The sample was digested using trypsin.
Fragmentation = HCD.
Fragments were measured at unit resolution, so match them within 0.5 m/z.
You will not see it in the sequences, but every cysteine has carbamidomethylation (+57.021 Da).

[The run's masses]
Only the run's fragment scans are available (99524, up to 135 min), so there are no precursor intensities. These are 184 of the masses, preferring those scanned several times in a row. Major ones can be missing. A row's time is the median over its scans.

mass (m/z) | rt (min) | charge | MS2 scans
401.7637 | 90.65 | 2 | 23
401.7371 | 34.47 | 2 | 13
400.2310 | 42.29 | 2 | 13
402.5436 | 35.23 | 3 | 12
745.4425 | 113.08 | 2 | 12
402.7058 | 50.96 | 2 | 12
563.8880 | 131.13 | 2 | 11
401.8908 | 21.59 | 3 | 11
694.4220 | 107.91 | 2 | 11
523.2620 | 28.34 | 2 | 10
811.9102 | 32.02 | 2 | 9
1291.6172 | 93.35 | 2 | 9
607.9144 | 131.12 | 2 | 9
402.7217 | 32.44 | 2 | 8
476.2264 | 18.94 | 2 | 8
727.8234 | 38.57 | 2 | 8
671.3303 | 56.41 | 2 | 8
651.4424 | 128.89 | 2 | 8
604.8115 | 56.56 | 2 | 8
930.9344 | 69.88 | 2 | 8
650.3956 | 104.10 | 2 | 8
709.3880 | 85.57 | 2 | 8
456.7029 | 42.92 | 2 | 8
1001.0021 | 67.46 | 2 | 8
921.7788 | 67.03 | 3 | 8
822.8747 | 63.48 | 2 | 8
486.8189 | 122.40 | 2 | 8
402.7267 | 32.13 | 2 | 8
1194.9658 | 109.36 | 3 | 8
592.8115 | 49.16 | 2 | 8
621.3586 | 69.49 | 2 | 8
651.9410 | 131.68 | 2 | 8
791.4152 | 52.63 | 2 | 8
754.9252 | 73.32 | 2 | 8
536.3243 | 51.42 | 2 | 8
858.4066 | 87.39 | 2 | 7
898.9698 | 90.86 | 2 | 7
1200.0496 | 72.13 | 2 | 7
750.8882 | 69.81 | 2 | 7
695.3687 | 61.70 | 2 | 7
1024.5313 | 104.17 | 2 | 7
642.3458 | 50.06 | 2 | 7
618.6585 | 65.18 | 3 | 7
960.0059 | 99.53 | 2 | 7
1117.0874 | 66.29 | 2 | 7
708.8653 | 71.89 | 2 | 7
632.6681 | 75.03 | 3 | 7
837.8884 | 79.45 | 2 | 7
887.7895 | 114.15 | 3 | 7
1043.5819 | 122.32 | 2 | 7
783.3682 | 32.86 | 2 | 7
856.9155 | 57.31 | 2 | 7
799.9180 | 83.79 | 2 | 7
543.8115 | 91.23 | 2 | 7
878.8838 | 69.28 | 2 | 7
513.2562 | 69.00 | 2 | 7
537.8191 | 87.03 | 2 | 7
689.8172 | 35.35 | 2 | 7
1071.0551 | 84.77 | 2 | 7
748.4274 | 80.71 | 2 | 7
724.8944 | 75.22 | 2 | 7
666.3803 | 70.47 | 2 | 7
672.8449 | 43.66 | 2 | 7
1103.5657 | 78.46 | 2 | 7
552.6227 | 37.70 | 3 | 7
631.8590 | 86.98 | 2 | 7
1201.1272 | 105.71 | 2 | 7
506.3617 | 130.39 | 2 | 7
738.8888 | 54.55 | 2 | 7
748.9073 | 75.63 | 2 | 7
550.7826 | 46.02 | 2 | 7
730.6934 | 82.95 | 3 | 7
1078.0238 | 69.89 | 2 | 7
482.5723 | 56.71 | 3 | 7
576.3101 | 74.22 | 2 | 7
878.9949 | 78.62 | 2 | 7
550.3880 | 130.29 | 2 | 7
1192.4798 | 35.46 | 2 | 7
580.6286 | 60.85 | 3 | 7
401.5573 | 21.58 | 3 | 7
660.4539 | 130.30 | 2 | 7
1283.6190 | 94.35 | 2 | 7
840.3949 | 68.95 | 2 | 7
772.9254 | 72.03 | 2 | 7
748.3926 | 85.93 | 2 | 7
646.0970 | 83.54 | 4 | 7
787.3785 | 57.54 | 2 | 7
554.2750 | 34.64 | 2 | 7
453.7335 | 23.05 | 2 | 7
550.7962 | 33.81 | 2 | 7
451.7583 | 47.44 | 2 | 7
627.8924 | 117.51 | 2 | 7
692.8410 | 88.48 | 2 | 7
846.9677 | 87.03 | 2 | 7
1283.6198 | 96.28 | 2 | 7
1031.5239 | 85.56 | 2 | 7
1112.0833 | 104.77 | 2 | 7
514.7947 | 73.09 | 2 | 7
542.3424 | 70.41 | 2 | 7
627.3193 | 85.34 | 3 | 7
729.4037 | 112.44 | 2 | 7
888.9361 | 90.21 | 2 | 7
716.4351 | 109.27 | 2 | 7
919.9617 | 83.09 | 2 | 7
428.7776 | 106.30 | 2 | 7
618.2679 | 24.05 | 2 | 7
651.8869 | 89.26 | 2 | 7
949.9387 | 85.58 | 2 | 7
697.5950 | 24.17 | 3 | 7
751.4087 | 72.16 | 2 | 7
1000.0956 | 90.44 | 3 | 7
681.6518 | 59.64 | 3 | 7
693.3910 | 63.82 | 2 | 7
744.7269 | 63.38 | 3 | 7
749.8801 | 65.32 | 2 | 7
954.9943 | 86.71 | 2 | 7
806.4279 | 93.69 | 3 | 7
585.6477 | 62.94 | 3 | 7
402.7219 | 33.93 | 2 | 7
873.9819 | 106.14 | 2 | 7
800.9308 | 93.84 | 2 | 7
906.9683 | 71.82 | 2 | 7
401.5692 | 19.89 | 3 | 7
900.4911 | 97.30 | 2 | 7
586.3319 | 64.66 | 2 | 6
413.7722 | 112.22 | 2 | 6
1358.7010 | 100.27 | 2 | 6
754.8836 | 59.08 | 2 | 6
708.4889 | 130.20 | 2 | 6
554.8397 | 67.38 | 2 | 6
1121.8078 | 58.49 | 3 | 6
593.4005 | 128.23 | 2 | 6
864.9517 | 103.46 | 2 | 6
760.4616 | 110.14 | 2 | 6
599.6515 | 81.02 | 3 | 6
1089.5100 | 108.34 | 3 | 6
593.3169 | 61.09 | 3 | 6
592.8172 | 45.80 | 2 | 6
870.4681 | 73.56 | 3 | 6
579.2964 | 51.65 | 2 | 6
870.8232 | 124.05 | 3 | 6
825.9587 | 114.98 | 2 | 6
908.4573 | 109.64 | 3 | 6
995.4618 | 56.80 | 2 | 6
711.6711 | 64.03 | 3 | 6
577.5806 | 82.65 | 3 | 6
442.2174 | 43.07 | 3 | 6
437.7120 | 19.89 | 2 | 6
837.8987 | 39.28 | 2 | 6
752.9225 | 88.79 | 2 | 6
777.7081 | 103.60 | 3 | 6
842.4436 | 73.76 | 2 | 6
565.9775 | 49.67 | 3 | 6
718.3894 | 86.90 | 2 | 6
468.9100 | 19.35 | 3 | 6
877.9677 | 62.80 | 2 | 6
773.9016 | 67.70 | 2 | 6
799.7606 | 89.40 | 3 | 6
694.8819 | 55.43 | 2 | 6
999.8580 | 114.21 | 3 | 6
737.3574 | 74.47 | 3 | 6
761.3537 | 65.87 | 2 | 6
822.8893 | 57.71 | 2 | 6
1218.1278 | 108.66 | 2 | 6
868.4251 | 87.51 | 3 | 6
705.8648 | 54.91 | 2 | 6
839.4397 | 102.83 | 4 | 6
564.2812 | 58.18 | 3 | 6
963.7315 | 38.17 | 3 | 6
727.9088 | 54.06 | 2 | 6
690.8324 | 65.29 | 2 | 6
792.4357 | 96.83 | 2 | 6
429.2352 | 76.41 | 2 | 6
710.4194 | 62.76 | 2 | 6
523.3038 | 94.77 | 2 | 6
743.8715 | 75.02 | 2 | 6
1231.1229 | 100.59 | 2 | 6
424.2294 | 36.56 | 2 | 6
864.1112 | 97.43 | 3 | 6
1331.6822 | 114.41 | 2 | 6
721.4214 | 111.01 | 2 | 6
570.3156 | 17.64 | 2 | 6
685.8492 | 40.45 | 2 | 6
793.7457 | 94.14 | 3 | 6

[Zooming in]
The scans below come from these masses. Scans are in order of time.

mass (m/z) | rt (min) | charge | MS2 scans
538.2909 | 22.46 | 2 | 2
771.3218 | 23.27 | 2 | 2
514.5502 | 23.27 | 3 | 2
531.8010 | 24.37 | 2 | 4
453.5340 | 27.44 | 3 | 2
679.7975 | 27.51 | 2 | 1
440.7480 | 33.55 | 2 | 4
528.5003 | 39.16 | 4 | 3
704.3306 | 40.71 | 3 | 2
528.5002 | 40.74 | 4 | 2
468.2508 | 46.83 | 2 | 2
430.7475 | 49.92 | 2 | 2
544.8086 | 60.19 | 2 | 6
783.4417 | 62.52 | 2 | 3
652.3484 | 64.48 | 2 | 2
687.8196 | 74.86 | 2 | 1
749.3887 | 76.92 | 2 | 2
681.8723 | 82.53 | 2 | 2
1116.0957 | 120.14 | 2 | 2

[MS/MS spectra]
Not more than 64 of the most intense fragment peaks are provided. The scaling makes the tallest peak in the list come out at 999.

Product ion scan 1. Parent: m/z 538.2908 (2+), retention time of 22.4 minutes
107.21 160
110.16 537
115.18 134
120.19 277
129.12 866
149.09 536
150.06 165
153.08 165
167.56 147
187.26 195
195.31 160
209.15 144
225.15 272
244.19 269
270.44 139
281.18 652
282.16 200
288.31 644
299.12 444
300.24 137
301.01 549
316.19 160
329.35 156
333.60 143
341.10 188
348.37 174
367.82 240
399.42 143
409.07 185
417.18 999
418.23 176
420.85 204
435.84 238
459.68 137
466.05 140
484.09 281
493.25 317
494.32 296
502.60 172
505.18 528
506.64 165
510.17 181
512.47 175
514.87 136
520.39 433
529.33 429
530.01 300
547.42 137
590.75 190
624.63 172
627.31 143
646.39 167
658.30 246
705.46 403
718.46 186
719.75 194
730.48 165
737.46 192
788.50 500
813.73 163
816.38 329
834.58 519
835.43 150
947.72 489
Call: KLESAGSDLR, 0.99
Identified fragments: 288.31 -> y2+, 547.42 -> y5+, 705.46 -> y7+, 834.58 -> y8+, 947.72 -> y9+, 788.50 -> b8+, 512.47 -> b5-NH3+, 835.43 -> y8+ iso1

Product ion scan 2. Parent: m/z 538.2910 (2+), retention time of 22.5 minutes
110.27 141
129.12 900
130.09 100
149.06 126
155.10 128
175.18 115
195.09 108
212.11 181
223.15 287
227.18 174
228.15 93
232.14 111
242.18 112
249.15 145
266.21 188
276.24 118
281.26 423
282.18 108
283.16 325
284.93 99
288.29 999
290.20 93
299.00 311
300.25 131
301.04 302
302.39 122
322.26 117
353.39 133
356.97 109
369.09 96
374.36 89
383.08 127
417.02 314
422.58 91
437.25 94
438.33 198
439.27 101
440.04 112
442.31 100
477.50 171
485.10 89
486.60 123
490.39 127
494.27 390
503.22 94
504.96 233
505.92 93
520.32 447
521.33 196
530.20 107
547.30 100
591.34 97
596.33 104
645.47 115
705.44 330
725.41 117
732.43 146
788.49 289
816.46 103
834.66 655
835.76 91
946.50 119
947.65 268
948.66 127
The same precursor as scan 1 and at about the same time. Recurring here: scan 1's b8+, y2+, y5+, y7+, y8+ and y9+.
Call: KLESAGSDLR, 0.99
Identified fragments: 175.18 -> y1+, 288.29 -> y2+, 490.39 -> y4+, 547.30 -> y5+, 705.44 -> y7+, 834.66 -> y8+, 947.65 -> y9+, 242.18 -> b2+, 788.49 -> b8+, 816.46 -> y8-H2O+, 645.47 -> a7+, 353.39 -> b3-H2O+ or y7++, 835.76 -> y8+ iso1, 948.66 -> y9+ iso1

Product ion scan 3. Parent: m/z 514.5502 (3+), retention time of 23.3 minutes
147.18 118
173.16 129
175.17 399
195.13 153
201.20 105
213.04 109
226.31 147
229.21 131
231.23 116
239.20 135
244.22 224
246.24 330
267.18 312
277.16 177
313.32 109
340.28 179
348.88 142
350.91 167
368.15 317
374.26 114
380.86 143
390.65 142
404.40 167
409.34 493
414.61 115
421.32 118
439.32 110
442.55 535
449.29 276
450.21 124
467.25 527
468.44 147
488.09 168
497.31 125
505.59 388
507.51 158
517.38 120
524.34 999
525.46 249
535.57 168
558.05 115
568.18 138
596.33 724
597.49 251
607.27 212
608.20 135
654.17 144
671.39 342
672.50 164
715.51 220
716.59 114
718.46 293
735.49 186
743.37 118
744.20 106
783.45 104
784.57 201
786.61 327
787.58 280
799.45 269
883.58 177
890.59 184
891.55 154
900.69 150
Call: HETVEM(ox)QM(ox)DYAR, 0.99
Identified fragments: 175.17 -> y1+, 246.24 -> y2+, 409.34 -> y3+, 524.34 -> y4+, 671.39 -> y5+, 799.45 -> y6+, 267.18 -> b2+, 368.15 -> b3+, 467.25 -> b4+, 596.33 -> b5+, 743.37 -> b6+, 229.21 -> y2-NH3+, 449.29 -> b4-H2O+, 239.20 -> a2+, 340.28 -> a3+, 439.32 -> a4+, 468.44 -> b4+ iso1, 525.46 -> y4+ iso1, 597.49 -> b5+ iso1, 672.50 -> y5+ iso1

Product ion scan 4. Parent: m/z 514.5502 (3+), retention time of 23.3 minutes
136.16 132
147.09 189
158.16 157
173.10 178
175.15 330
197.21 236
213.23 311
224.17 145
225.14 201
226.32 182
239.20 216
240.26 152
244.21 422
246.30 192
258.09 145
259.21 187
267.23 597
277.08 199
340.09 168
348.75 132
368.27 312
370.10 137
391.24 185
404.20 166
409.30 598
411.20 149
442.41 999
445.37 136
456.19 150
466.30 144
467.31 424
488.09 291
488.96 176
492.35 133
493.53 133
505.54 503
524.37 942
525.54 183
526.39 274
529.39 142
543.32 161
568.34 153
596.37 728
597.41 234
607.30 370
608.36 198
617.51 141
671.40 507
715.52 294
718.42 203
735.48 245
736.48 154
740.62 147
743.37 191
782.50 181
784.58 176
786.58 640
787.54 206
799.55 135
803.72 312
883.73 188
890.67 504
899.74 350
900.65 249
The same precursor as scan 3 and at about the same time. The peaks in common include that scan's b5+, b6+, y1+, y2+, y3+, y4+, y5+ and y6+.
Call: HETVEM(ox)QM(ox)DYAR, 0.99
Identified fragments: 175.15 -> y1+, 246.30 -> y2+, 409.30 -> y3+, 524.37 -> y4+, 671.40 -> y5+, 799.55 -> y6+, 267.23 -> b2+, 368.27 -> b3+, 467.31 -> b4+, 596.37 -> b5+, 743.37 -> b6+, 158.16 -> y1-NH3+, 239.20 -> a2+, 568.34 -> a5+, 136.16 -> imm(Y), 525.54 -> y4+ iso1, 597.41 -> b5+ iso1

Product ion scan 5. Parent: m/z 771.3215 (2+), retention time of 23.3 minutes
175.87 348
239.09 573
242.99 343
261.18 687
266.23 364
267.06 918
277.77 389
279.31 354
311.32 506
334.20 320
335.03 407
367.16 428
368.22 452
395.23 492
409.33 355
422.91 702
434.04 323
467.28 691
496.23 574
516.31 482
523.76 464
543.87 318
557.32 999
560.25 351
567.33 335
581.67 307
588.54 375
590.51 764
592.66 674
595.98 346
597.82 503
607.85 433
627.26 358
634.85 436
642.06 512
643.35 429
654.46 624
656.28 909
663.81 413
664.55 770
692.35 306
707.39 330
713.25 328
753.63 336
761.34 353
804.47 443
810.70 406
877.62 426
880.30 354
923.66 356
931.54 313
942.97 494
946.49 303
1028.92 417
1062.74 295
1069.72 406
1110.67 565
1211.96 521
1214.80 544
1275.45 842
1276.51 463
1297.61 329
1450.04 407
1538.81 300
The same neutral mass as scan 3, at another charge and at about the same time. The peaks in common include scan 3's b2+, b3+, b4+ and y3+.
Call: HETVEM(ox)QM(ox)DYAR, 0.90
Identified fragments: 409.33 -> y3+, 946.49 -> y7+, 1275.45 -> y10+, 267.06 -> b2+, 368.22 -> b3+, 467.28 -> b4+, 239.09 -> a2+, 1276.51 -> y10+ iso1

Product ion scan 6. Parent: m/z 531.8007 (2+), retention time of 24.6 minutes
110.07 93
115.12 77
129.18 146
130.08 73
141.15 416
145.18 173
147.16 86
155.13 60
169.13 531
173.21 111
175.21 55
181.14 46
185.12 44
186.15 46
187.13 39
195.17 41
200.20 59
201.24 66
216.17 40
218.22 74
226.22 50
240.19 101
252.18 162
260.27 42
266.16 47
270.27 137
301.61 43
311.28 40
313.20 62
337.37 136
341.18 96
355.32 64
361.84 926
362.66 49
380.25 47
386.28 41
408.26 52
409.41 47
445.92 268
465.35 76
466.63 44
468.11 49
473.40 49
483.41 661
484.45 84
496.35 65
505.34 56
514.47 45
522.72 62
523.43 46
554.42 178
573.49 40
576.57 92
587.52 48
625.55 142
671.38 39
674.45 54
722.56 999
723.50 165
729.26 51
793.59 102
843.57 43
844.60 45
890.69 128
Call: ATPAPAAPPAAK, 0.99
Identified fragments: 147.16 -> y1+, 218.22 -> y2+, 386.28 -> y4+, 483.41 -> y5+, 554.42 -> y6+, 625.55 -> y7+, 722.56 -> y8+, 361.84 -> y8++, 793.59 -> y9+, 890.69 -> y10+, 445.92 -> y10++, 496.35 -> y11++, 173.21 -> b2+, 270.27 -> b3+, 341.18 -> b4+, 129.18 -> y1-H2O+, 200.20 -> y2-H2O+, 201.24 -> y2-NH3+, 465.35 -> y5-H2O+, 155.13 -> b2-H2O+, 252.18 -> b3-H2O+, 145.18 -> a2+, 484.45 -> y5+ iso1, 723.50 -> y8+ iso1

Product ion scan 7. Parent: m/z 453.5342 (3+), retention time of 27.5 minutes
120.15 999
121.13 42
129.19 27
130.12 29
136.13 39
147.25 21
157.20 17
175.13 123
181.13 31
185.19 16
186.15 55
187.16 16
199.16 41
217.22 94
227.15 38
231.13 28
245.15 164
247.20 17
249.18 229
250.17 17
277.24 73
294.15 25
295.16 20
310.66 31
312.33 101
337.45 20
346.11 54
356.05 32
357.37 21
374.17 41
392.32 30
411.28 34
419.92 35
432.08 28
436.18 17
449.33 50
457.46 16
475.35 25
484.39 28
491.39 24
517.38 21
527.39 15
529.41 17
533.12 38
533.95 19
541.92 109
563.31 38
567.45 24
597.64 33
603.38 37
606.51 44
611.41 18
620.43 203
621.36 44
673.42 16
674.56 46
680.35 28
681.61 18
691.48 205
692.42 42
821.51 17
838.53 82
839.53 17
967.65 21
Call: FEDEFAGNHHR, 0.99
Identified fragments: 175.13 -> y1+, 312.33 -> y2+, 449.33 -> y3+, 563.31 -> y4+, 620.43 -> y5+, 691.48 -> y6+, 838.53 -> y7+, 419.92 -> y7++, 967.65 -> y8+, 484.39 -> y8++, 541.92 -> y9++, 606.51 -> y10++, 277.24 -> b2+, 392.32 -> b3+, 603.38 -> y5-NH3+, 249.18 -> a2+, 120.15 -> imm(F), 621.36 -> y5+ iso1, 692.42 -> y6+ iso1, 839.53 -> y7+ iso1

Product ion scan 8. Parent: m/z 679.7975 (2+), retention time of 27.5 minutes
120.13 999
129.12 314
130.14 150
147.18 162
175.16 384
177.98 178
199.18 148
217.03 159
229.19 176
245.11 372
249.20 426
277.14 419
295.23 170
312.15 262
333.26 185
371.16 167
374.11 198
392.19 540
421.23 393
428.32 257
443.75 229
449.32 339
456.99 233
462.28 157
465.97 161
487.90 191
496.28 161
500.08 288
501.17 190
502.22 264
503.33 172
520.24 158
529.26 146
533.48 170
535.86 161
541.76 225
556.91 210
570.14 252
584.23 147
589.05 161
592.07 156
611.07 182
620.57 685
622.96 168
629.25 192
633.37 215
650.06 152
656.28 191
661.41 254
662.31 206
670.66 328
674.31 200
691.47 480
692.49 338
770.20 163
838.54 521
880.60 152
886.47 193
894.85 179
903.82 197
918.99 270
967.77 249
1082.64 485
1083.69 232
Same neutral mass as scan 7, at another charge and at about the same time. The peaks in common include scan 7's b3+, y1+, y2+, y3+, y5+, y6+, y7+ and y8+.
Call: FEDEFAGNHHR, 0.99
Identified fragments: 175.16 -> y1+, 312.15 -> y2+, 449.32 -> y3+, 620.57 -> y5+, 691.47 -> y6+, 838.54 -> y7+, 967.77 -> y8+, 1082.64 -> y9+, 277.14 -> b2+, 392.19 -> b3+, 295.23 -> y2-NH3+, 374.11 -> b3-H2O+, 249.20 -> a2+, 670.66 -> precursor-H2O++, 1083.69 -> y9+ iso1

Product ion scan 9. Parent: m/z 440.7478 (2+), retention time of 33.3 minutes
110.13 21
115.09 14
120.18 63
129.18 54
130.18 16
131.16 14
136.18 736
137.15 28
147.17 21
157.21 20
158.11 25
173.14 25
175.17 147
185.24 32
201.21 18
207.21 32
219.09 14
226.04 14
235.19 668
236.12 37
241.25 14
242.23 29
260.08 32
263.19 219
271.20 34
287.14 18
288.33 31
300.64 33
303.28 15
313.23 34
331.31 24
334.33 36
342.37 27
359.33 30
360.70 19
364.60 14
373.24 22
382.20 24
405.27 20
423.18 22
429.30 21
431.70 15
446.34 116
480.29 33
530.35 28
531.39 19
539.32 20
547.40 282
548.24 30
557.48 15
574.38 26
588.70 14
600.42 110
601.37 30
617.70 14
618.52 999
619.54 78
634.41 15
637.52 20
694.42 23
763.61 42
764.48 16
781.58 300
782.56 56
Call: VYATSALR, 0.99
Identified fragments: 175.17 -> y1+, 288.33 -> y2+, 359.33 -> y3+, 446.34 -> y4+, 547.40 -> y5+, 618.52 -> y6+, 781.58 -> y7+, 263.19 -> b2+, 334.33 -> b3+, 157.21 -> y1-H2O+, 158.11 -> y1-NH3+, 271.20 -> y2-NH3+, 342.37 -> y3-NH3+, 429.30 -> y4-NH3+, 530.35 -> y5-NH3+, 600.42 -> y6-H2O+, 235.19 -> a2+, 136.18 -> imm(Y), 548.24 -> y5+ iso1, 619.54 -> y6+ iso1, 782.56 -> y7+ iso1

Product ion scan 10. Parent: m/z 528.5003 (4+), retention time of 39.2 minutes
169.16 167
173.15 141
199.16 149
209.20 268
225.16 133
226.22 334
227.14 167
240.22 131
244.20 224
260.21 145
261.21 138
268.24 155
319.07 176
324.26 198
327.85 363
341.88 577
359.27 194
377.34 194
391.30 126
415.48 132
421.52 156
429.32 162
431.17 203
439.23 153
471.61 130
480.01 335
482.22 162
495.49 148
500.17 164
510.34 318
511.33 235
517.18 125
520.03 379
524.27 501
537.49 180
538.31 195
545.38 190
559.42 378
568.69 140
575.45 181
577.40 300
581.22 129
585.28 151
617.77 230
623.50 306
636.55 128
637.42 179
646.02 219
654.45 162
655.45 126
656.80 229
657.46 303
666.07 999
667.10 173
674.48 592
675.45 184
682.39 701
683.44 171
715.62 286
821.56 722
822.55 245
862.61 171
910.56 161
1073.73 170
Call: DKDGEHVGTVDHFDGNQLK, 0.99
Identified fragments: 260.21 -> y2+, 559.42 -> y5+, 674.48 -> y6+, 821.56 -> y7+, 1073.73 -> y9+, 666.07 -> y12++, 715.62 -> y13++, 623.50 -> y17+++, 244.20 -> b2+, 359.27 -> b3+, 545.38 -> b5+, 682.39 -> b6+, 341.88 -> b6++, 391.30 -> b7++, 520.03 -> b10++, 577.40 -> b11++, 646.02 -> b12++, 862.61 -> b16++, 226.22 -> b2-H2O+, 480.01 -> y8++ or b13+++, 537.49 -> y9++ or b15+++, 524.27 -> precursor-H2O++++, 675.45 -> y6+ iso1, 683.44 -> b6+ iso1, 822.55 -> y7+ iso1

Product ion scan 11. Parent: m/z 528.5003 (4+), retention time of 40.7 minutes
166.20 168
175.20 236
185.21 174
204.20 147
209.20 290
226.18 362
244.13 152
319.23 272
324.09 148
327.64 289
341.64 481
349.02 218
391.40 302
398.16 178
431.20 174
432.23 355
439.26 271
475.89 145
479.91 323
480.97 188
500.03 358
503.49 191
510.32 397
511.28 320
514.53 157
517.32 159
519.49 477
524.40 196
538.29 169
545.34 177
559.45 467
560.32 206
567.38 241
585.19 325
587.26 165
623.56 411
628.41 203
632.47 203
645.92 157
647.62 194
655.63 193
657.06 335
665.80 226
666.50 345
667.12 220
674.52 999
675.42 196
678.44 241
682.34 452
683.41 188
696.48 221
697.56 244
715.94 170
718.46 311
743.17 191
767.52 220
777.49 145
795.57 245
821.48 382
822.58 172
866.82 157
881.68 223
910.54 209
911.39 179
The same precursor as scan 10, but 2 min later. Recurring here: that scan's b6++, b7++, b12++, y5+, y6+, y7+, y12++ and y17+++.
Call: DKDGEHVGTVDHFDGNQLK, 0.99
Identified fragments: 559.45 -> y5+, 674.52 -> y6+, 821.48 -> y7+, 587.26 -> y10++, 665.80 -> y12++, 585.19 -> y16+++, 623.56 -> y17+++, 244.13 -> b2+, 545.34 -> b5+, 682.34 -> b6+, 341.64 -> b6++, 391.40 -> b7++, 645.92 -> b12++, 226.18 -> b2-H2O+, 398.16 -> b4-H2O+, 479.91 -> y8++ or b13+++, 524.40 -> precursor-H2O++++, 560.32 -> y5+ iso1, 675.42 -> y6+ iso1, 683.41 -> b6+ iso1, 822.58 -> y7+ iso1

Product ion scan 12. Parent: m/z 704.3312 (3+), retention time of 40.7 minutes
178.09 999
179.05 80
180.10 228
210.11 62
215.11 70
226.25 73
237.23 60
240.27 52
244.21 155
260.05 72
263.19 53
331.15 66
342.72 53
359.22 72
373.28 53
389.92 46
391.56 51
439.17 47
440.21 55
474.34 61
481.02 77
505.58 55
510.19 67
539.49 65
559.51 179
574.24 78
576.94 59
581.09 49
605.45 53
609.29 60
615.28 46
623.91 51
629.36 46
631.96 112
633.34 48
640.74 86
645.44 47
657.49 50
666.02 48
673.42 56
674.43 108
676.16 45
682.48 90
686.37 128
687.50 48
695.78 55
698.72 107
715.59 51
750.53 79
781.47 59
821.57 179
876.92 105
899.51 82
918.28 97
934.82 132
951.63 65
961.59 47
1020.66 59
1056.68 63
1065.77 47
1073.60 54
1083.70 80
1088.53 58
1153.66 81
The same neutral mass as scan 10, in a different charge state, but 2 min later. Shared peaks include scan 10's b2+, b3+, b6+, y5+, y6+, y7+, y9+ and y13++.
Call: DKDGEHVGTVDHFDGNQLK, 0.99
Identified fragments: 559.51 -> y5+, 674.43 -> y6+, 821.57 -> y7+, 1073.60 -> y9+, 715.59 -> y13++, 876.92 -> y16++, 934.82 -> y17++, 244.21 -> b2+, 359.22 -> b3+, 180.10 -> b3++, 682.48 -> b6+, 781.47 -> b7+, 1153.66 -> b11+, 226.25 -> b2-H2O+, 698.72 -> precursor-H2O+++

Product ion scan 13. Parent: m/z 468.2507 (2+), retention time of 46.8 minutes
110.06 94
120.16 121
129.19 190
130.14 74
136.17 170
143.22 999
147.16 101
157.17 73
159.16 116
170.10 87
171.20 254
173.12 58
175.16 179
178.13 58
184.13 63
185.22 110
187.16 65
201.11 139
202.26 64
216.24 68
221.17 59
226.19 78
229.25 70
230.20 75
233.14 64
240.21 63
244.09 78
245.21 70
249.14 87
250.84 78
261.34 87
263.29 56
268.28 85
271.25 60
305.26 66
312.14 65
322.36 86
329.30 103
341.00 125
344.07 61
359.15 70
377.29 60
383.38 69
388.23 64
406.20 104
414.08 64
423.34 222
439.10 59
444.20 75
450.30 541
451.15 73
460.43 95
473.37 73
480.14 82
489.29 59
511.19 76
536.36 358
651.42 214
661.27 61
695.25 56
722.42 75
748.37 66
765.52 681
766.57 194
Call: AVNDITFR, 0.99
Identified fragments: 175.16 -> y1+, 322.36 -> y2+, 423.34 -> y3+, 536.36 -> y4+, 651.42 -> y5+, 765.52 -> y6+, 171.20 -> b2+, 157.17 -> y1-H2O+, 305.26 -> y2-NH3+, 406.20 -> y3-NH3+, 268.28 -> b3-NH3+, 143.22 -> a2+, 120.16 -> imm(F), 766.57 -> y6+ iso1

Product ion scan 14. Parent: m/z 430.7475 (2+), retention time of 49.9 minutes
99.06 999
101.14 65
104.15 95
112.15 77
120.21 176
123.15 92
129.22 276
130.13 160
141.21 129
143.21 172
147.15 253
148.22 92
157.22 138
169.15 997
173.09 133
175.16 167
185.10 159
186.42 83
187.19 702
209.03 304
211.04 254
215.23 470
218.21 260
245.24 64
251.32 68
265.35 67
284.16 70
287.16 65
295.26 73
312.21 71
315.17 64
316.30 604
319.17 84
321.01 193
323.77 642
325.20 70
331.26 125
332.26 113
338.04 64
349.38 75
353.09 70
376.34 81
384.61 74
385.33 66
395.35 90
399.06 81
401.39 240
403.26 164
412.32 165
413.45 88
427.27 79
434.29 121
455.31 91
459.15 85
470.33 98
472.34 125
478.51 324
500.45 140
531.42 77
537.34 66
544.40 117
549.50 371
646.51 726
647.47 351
Call: VDPAFLAK, 0.99
Identified fragments: 147.15 -> y1+, 218.21 -> y2+, 331.26 -> y3+, 478.51 -> y4+, 549.50 -> y5+, 646.51 -> y6+, 323.77 -> y6++, 215.23 -> b2+, 312.21 -> b3+, 129.22 -> y1-H2O+, 531.42 -> y5-H2O+, 295.26 -> b3-NH3+, 187.19 -> a2+, 120.21 -> imm(F), 647.47 -> y6+ iso1

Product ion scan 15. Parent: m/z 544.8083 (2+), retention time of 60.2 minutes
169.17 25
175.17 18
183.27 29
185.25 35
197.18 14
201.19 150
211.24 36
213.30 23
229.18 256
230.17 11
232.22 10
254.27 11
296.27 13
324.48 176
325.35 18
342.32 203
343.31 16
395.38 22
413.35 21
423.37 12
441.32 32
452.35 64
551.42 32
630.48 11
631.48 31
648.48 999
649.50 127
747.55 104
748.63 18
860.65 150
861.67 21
Call: EVLVPVGYGR, 0.99
Identified fragments: 232.22 -> y2+, 395.38 -> y3+, 452.35 -> y4+, 551.42 -> y5+, 648.48 -> y6+, 747.55 -> y7+, 860.65 -> y8+, 229.18 -> b2+, 342.32 -> b3+, 441.32 -> b4+, 631.48 -> y6-NH3+, 211.24 -> b2-H2O+, 423.37 -> b4-H2O+, 201.19 -> a2+, 413.35 -> a4+, 324.48 -> b3-H2O+ or y6++, 649.50 -> y6+ iso1, 748.63 -> y7+ iso1, 861.67 -> y8+ iso1

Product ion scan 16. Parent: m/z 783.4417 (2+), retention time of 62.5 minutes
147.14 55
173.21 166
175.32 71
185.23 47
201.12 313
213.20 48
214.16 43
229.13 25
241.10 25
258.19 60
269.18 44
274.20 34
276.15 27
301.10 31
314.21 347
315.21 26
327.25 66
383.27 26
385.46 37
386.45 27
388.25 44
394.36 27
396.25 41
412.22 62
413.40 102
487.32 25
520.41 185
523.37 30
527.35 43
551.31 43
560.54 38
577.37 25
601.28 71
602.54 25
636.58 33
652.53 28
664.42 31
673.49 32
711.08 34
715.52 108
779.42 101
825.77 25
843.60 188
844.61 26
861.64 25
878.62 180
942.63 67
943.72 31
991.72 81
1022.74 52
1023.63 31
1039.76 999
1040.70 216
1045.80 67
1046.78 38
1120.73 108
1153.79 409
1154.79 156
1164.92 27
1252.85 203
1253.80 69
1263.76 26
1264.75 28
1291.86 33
Call: SIIVNPVQNNVNVR, 0.99
Identified fragments: 175.32 -> y1+, 274.20 -> y2+, 388.25 -> y3+, 487.32 -> y4+, 601.28 -> y5+, 715.52 -> y6+, 843.60 -> y7+, 942.63 -> y8+, 1039.76 -> y9+, 520.41 -> y9++, 1153.79 -> y10+, 1252.85 -> y11+, 201.12 -> b2+, 314.21 -> b3+, 413.40 -> b4+, 527.35 -> b5+, 1022.74 -> y9-NH3+, 173.21 -> a2+, 385.46 -> a4+, 844.61 -> y7+ iso1, 943.72 -> y8+ iso1, 1023.63 -> y9-NH3+ iso1, 1040.70 -> y9+ iso1, 1154.79 -> y10+ iso1, 1253.80 -> y11+ iso1

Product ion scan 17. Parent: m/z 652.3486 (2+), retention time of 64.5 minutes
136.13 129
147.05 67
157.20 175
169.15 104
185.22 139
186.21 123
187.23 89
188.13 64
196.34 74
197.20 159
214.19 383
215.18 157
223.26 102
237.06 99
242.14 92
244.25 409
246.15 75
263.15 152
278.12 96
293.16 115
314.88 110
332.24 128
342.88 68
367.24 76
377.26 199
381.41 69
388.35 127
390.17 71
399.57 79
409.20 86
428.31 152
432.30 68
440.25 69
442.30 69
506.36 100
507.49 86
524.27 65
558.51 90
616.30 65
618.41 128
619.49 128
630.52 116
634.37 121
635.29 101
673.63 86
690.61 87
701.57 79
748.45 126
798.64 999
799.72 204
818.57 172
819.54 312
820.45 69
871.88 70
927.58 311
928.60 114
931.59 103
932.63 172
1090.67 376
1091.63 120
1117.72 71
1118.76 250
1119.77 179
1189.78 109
Call: VNYEPSLLSGPK, 0.99
Identified fragments: 147.05 -> y1+, 244.25 -> y2+, 388.35 -> y4+, 701.57 -> y7+, 798.64 -> y8+, 927.58 -> y9+, 1090.67 -> y10+, 214.19 -> b2+, 377.26 -> b3+, 506.36 -> b4+, 196.34 -> b2-H2O+, 197.20 -> b2-NH3+, 136.13 -> imm(Y), 799.72 -> y8+ iso1, 928.60 -> y9+ iso1, 1091.63 -> y10+ iso1

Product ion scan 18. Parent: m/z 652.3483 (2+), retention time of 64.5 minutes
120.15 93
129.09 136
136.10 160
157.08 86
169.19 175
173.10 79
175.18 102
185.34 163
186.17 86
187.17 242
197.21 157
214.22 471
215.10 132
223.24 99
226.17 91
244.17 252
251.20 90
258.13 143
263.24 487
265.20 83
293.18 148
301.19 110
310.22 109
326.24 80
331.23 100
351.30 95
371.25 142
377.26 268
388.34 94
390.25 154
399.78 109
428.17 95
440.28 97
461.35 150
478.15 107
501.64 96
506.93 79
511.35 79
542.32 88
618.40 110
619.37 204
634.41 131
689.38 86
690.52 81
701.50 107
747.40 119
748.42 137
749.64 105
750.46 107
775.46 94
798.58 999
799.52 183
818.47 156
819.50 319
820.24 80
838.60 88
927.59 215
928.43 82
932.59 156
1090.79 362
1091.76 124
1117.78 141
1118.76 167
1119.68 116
Same precursor as scan 17 and at about the same time. The peaks in common include that scan's b2+, b3+, y2+, y4+, y7+, y8+, y9+ and y10+.
Call: VNYEPSLLSGPK, 0.99
Identified fragments: 244.17 -> y2+, 301.19 -> y3+, 388.34 -> y4+, 701.50 -> y7+, 351.30 -> y7++, 798.58 -> y8+, 399.78 -> y8++, 927.59 -> y9+, 1090.79 -> y10+, 214.22 -> b2+, 377.26 -> b3+, 129.09 -> y1-H2O+, 226.17 -> y2-H2O+, 371.25 -> y4-NH3+, 197.21 -> b2-NH3+, 775.46 -> a7+, 136.10 -> imm(Y), 799.52 -> y8+ iso1, 928.43 -> y9+ iso1, 1091.76 -> y10+ iso1

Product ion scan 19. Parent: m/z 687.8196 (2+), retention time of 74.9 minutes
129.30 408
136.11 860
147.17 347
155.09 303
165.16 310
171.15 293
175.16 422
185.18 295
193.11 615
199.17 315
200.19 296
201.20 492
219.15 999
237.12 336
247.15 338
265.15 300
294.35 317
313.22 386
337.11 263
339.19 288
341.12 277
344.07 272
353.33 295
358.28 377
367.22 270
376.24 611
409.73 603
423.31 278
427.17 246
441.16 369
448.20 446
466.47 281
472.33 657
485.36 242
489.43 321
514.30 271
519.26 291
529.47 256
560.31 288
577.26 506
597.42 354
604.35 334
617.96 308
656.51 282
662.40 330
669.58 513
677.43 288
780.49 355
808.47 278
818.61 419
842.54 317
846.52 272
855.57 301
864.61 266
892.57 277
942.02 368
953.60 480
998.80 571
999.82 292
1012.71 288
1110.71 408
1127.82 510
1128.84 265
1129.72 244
Call: YTYEQLESWR, 0.98
Identified fragments: 175.16 -> y1+, 448.20 -> y3+, 577.26 -> y4+, 818.61 -> y6+, 409.73 -> y6++, 1110.71 -> y8+, 265.15 -> b2+, 344.07 -> y2-NH3+, 560.31 -> y4-NH3+, 247.15 -> b2-H2O+, 237.12 -> a2+

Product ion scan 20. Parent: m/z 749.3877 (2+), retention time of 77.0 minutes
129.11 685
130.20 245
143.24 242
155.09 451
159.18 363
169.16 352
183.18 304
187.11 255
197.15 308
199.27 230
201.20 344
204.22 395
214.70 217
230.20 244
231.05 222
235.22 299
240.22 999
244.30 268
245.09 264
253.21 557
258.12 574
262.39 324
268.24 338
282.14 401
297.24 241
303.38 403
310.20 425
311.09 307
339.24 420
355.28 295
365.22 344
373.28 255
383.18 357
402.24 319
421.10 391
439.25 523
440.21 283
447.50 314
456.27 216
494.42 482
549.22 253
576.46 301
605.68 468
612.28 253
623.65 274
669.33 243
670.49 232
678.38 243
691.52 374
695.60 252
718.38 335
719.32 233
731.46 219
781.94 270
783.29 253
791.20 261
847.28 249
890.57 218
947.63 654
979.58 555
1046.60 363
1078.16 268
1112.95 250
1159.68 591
Call: PGIAIVGAQWGDEGK, 0.99
Identified fragments: 204.22 -> y2+, 691.52 -> y6+, 890.57 -> y8+, 947.63 -> y9+, 1046.60 -> y10+, 1159.68 -> y11+, 155.09 -> b2+, 268.24 -> b3+, 339.24 -> b4+, 129.11 -> y1-H2O+, 187.11 -> y2-NH3+, 240.22 -> a3+, 159.18 -> imm(W)

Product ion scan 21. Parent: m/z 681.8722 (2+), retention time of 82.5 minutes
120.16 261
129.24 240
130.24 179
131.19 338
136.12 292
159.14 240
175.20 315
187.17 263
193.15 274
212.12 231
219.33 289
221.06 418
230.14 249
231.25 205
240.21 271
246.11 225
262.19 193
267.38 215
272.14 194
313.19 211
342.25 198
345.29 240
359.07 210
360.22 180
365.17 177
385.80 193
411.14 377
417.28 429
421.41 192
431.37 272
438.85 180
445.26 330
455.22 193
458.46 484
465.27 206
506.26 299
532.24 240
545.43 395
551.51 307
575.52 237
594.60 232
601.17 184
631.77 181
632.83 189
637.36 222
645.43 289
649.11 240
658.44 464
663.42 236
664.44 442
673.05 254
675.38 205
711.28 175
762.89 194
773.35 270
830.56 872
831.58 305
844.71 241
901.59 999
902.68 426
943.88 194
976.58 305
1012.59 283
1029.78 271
Call: YGLQAGDLSVLAR, 0.99
Identified fragments: 175.20 -> y1+, 246.11 -> y2+, 458.46 -> y4+, 545.43 -> y5+, 658.44 -> y6+, 830.56 -> y8+, 901.59 -> y9+, 1029.78 -> y10+, 221.06 -> b2+, 342.25 -> y3-NH3+, 1012.59 -> y10-NH3+, 445.26 -> b4-NH3+, 193.15 -> a2+, 673.05 -> precursor-H2O++, 831.58 -> y8+ iso1, 902.68 -> y9+ iso1

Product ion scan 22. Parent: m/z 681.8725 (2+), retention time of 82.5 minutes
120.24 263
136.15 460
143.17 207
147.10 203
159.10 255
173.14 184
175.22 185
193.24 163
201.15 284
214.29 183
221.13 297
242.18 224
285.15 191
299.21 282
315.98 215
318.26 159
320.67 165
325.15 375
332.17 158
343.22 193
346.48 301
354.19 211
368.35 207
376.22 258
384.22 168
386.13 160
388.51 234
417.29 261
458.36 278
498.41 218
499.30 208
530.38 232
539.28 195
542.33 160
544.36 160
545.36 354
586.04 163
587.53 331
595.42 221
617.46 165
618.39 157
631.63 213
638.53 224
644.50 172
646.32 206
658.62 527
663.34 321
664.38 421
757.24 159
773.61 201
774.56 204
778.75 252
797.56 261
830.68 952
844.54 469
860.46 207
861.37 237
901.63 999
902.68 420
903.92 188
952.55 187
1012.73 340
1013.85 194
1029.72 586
The same precursor as scan 21 and at about the same time. The peaks in common include that scan's b2+, y1+, y4+, y5+, y6+, y8+, y9+ and y10+.
Call: YGLQAGDLSVLAR, 0.99
Identified fragments: 175.22 -> y1+, 458.36 -> y4+, 545.36 -> y5+, 658.62 -> y6+, 773.61 -> y7+, 830.68 -> y8+, 901.63 -> y9+, 1029.72 -> y10+, 221.13 -> b2+, 193.24 -> a2+, 902.68 -> y9+ iso1

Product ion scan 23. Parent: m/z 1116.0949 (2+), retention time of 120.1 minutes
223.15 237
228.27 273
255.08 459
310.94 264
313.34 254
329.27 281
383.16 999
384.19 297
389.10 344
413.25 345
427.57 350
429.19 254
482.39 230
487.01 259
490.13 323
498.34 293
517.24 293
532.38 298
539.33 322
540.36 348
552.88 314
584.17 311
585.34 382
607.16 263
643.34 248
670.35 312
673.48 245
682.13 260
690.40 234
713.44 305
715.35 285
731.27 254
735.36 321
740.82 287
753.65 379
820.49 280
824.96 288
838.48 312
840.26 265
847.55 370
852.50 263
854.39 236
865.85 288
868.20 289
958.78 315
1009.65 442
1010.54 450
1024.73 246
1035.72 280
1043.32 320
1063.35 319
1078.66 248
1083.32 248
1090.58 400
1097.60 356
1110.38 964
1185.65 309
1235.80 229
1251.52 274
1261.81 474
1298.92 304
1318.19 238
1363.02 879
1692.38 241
Call: VQQAIDTITLLQM(ox)EIEELK, 0.90
Identified fragments: 389.10 -> y3+, 1035.72 -> y8+, 1261.81 -> y10+, 1363.02 -> y11+, 682.13 -> y11++, 228.27 -> b2+, 427.57 -> b4+, 540.36 -> b5+, 852.50 -> b8-NH3+

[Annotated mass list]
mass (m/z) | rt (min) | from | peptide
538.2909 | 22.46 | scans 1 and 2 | KLESAGSDLR
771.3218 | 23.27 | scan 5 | HETVEM(ox)QM(ox)DYAR
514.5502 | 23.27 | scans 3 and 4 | HETVEM(ox)QM(ox)DYAR
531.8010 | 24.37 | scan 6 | ATPAPAAPPAAK
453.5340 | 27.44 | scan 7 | FEDEFAGNHHR
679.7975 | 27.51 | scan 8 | FEDEFAGNHHR
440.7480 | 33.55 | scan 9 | VYATSALR
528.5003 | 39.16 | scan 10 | DKDGEHVGTVDHFDGNQLK
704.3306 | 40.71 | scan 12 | DKDGEHVGTVDHFDGNQLK
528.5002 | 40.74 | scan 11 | DKDGEHVGTVDHFDGNQLK
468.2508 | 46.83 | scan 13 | AVNDITFR
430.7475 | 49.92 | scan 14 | VDPAFLAK
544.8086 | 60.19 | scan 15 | EVLVPVGYGR
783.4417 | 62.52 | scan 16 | SIIVNPVQNNVNVR
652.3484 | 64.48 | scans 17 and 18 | VNYEPSLLSGPK
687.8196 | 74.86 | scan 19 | YTYEQLESWR
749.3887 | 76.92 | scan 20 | PGIAIVGAQWGDEGK
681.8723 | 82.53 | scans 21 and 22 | YGLQAGDLSVLAR
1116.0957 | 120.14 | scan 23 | VQQAIDTITLLQM(ox)EIEELK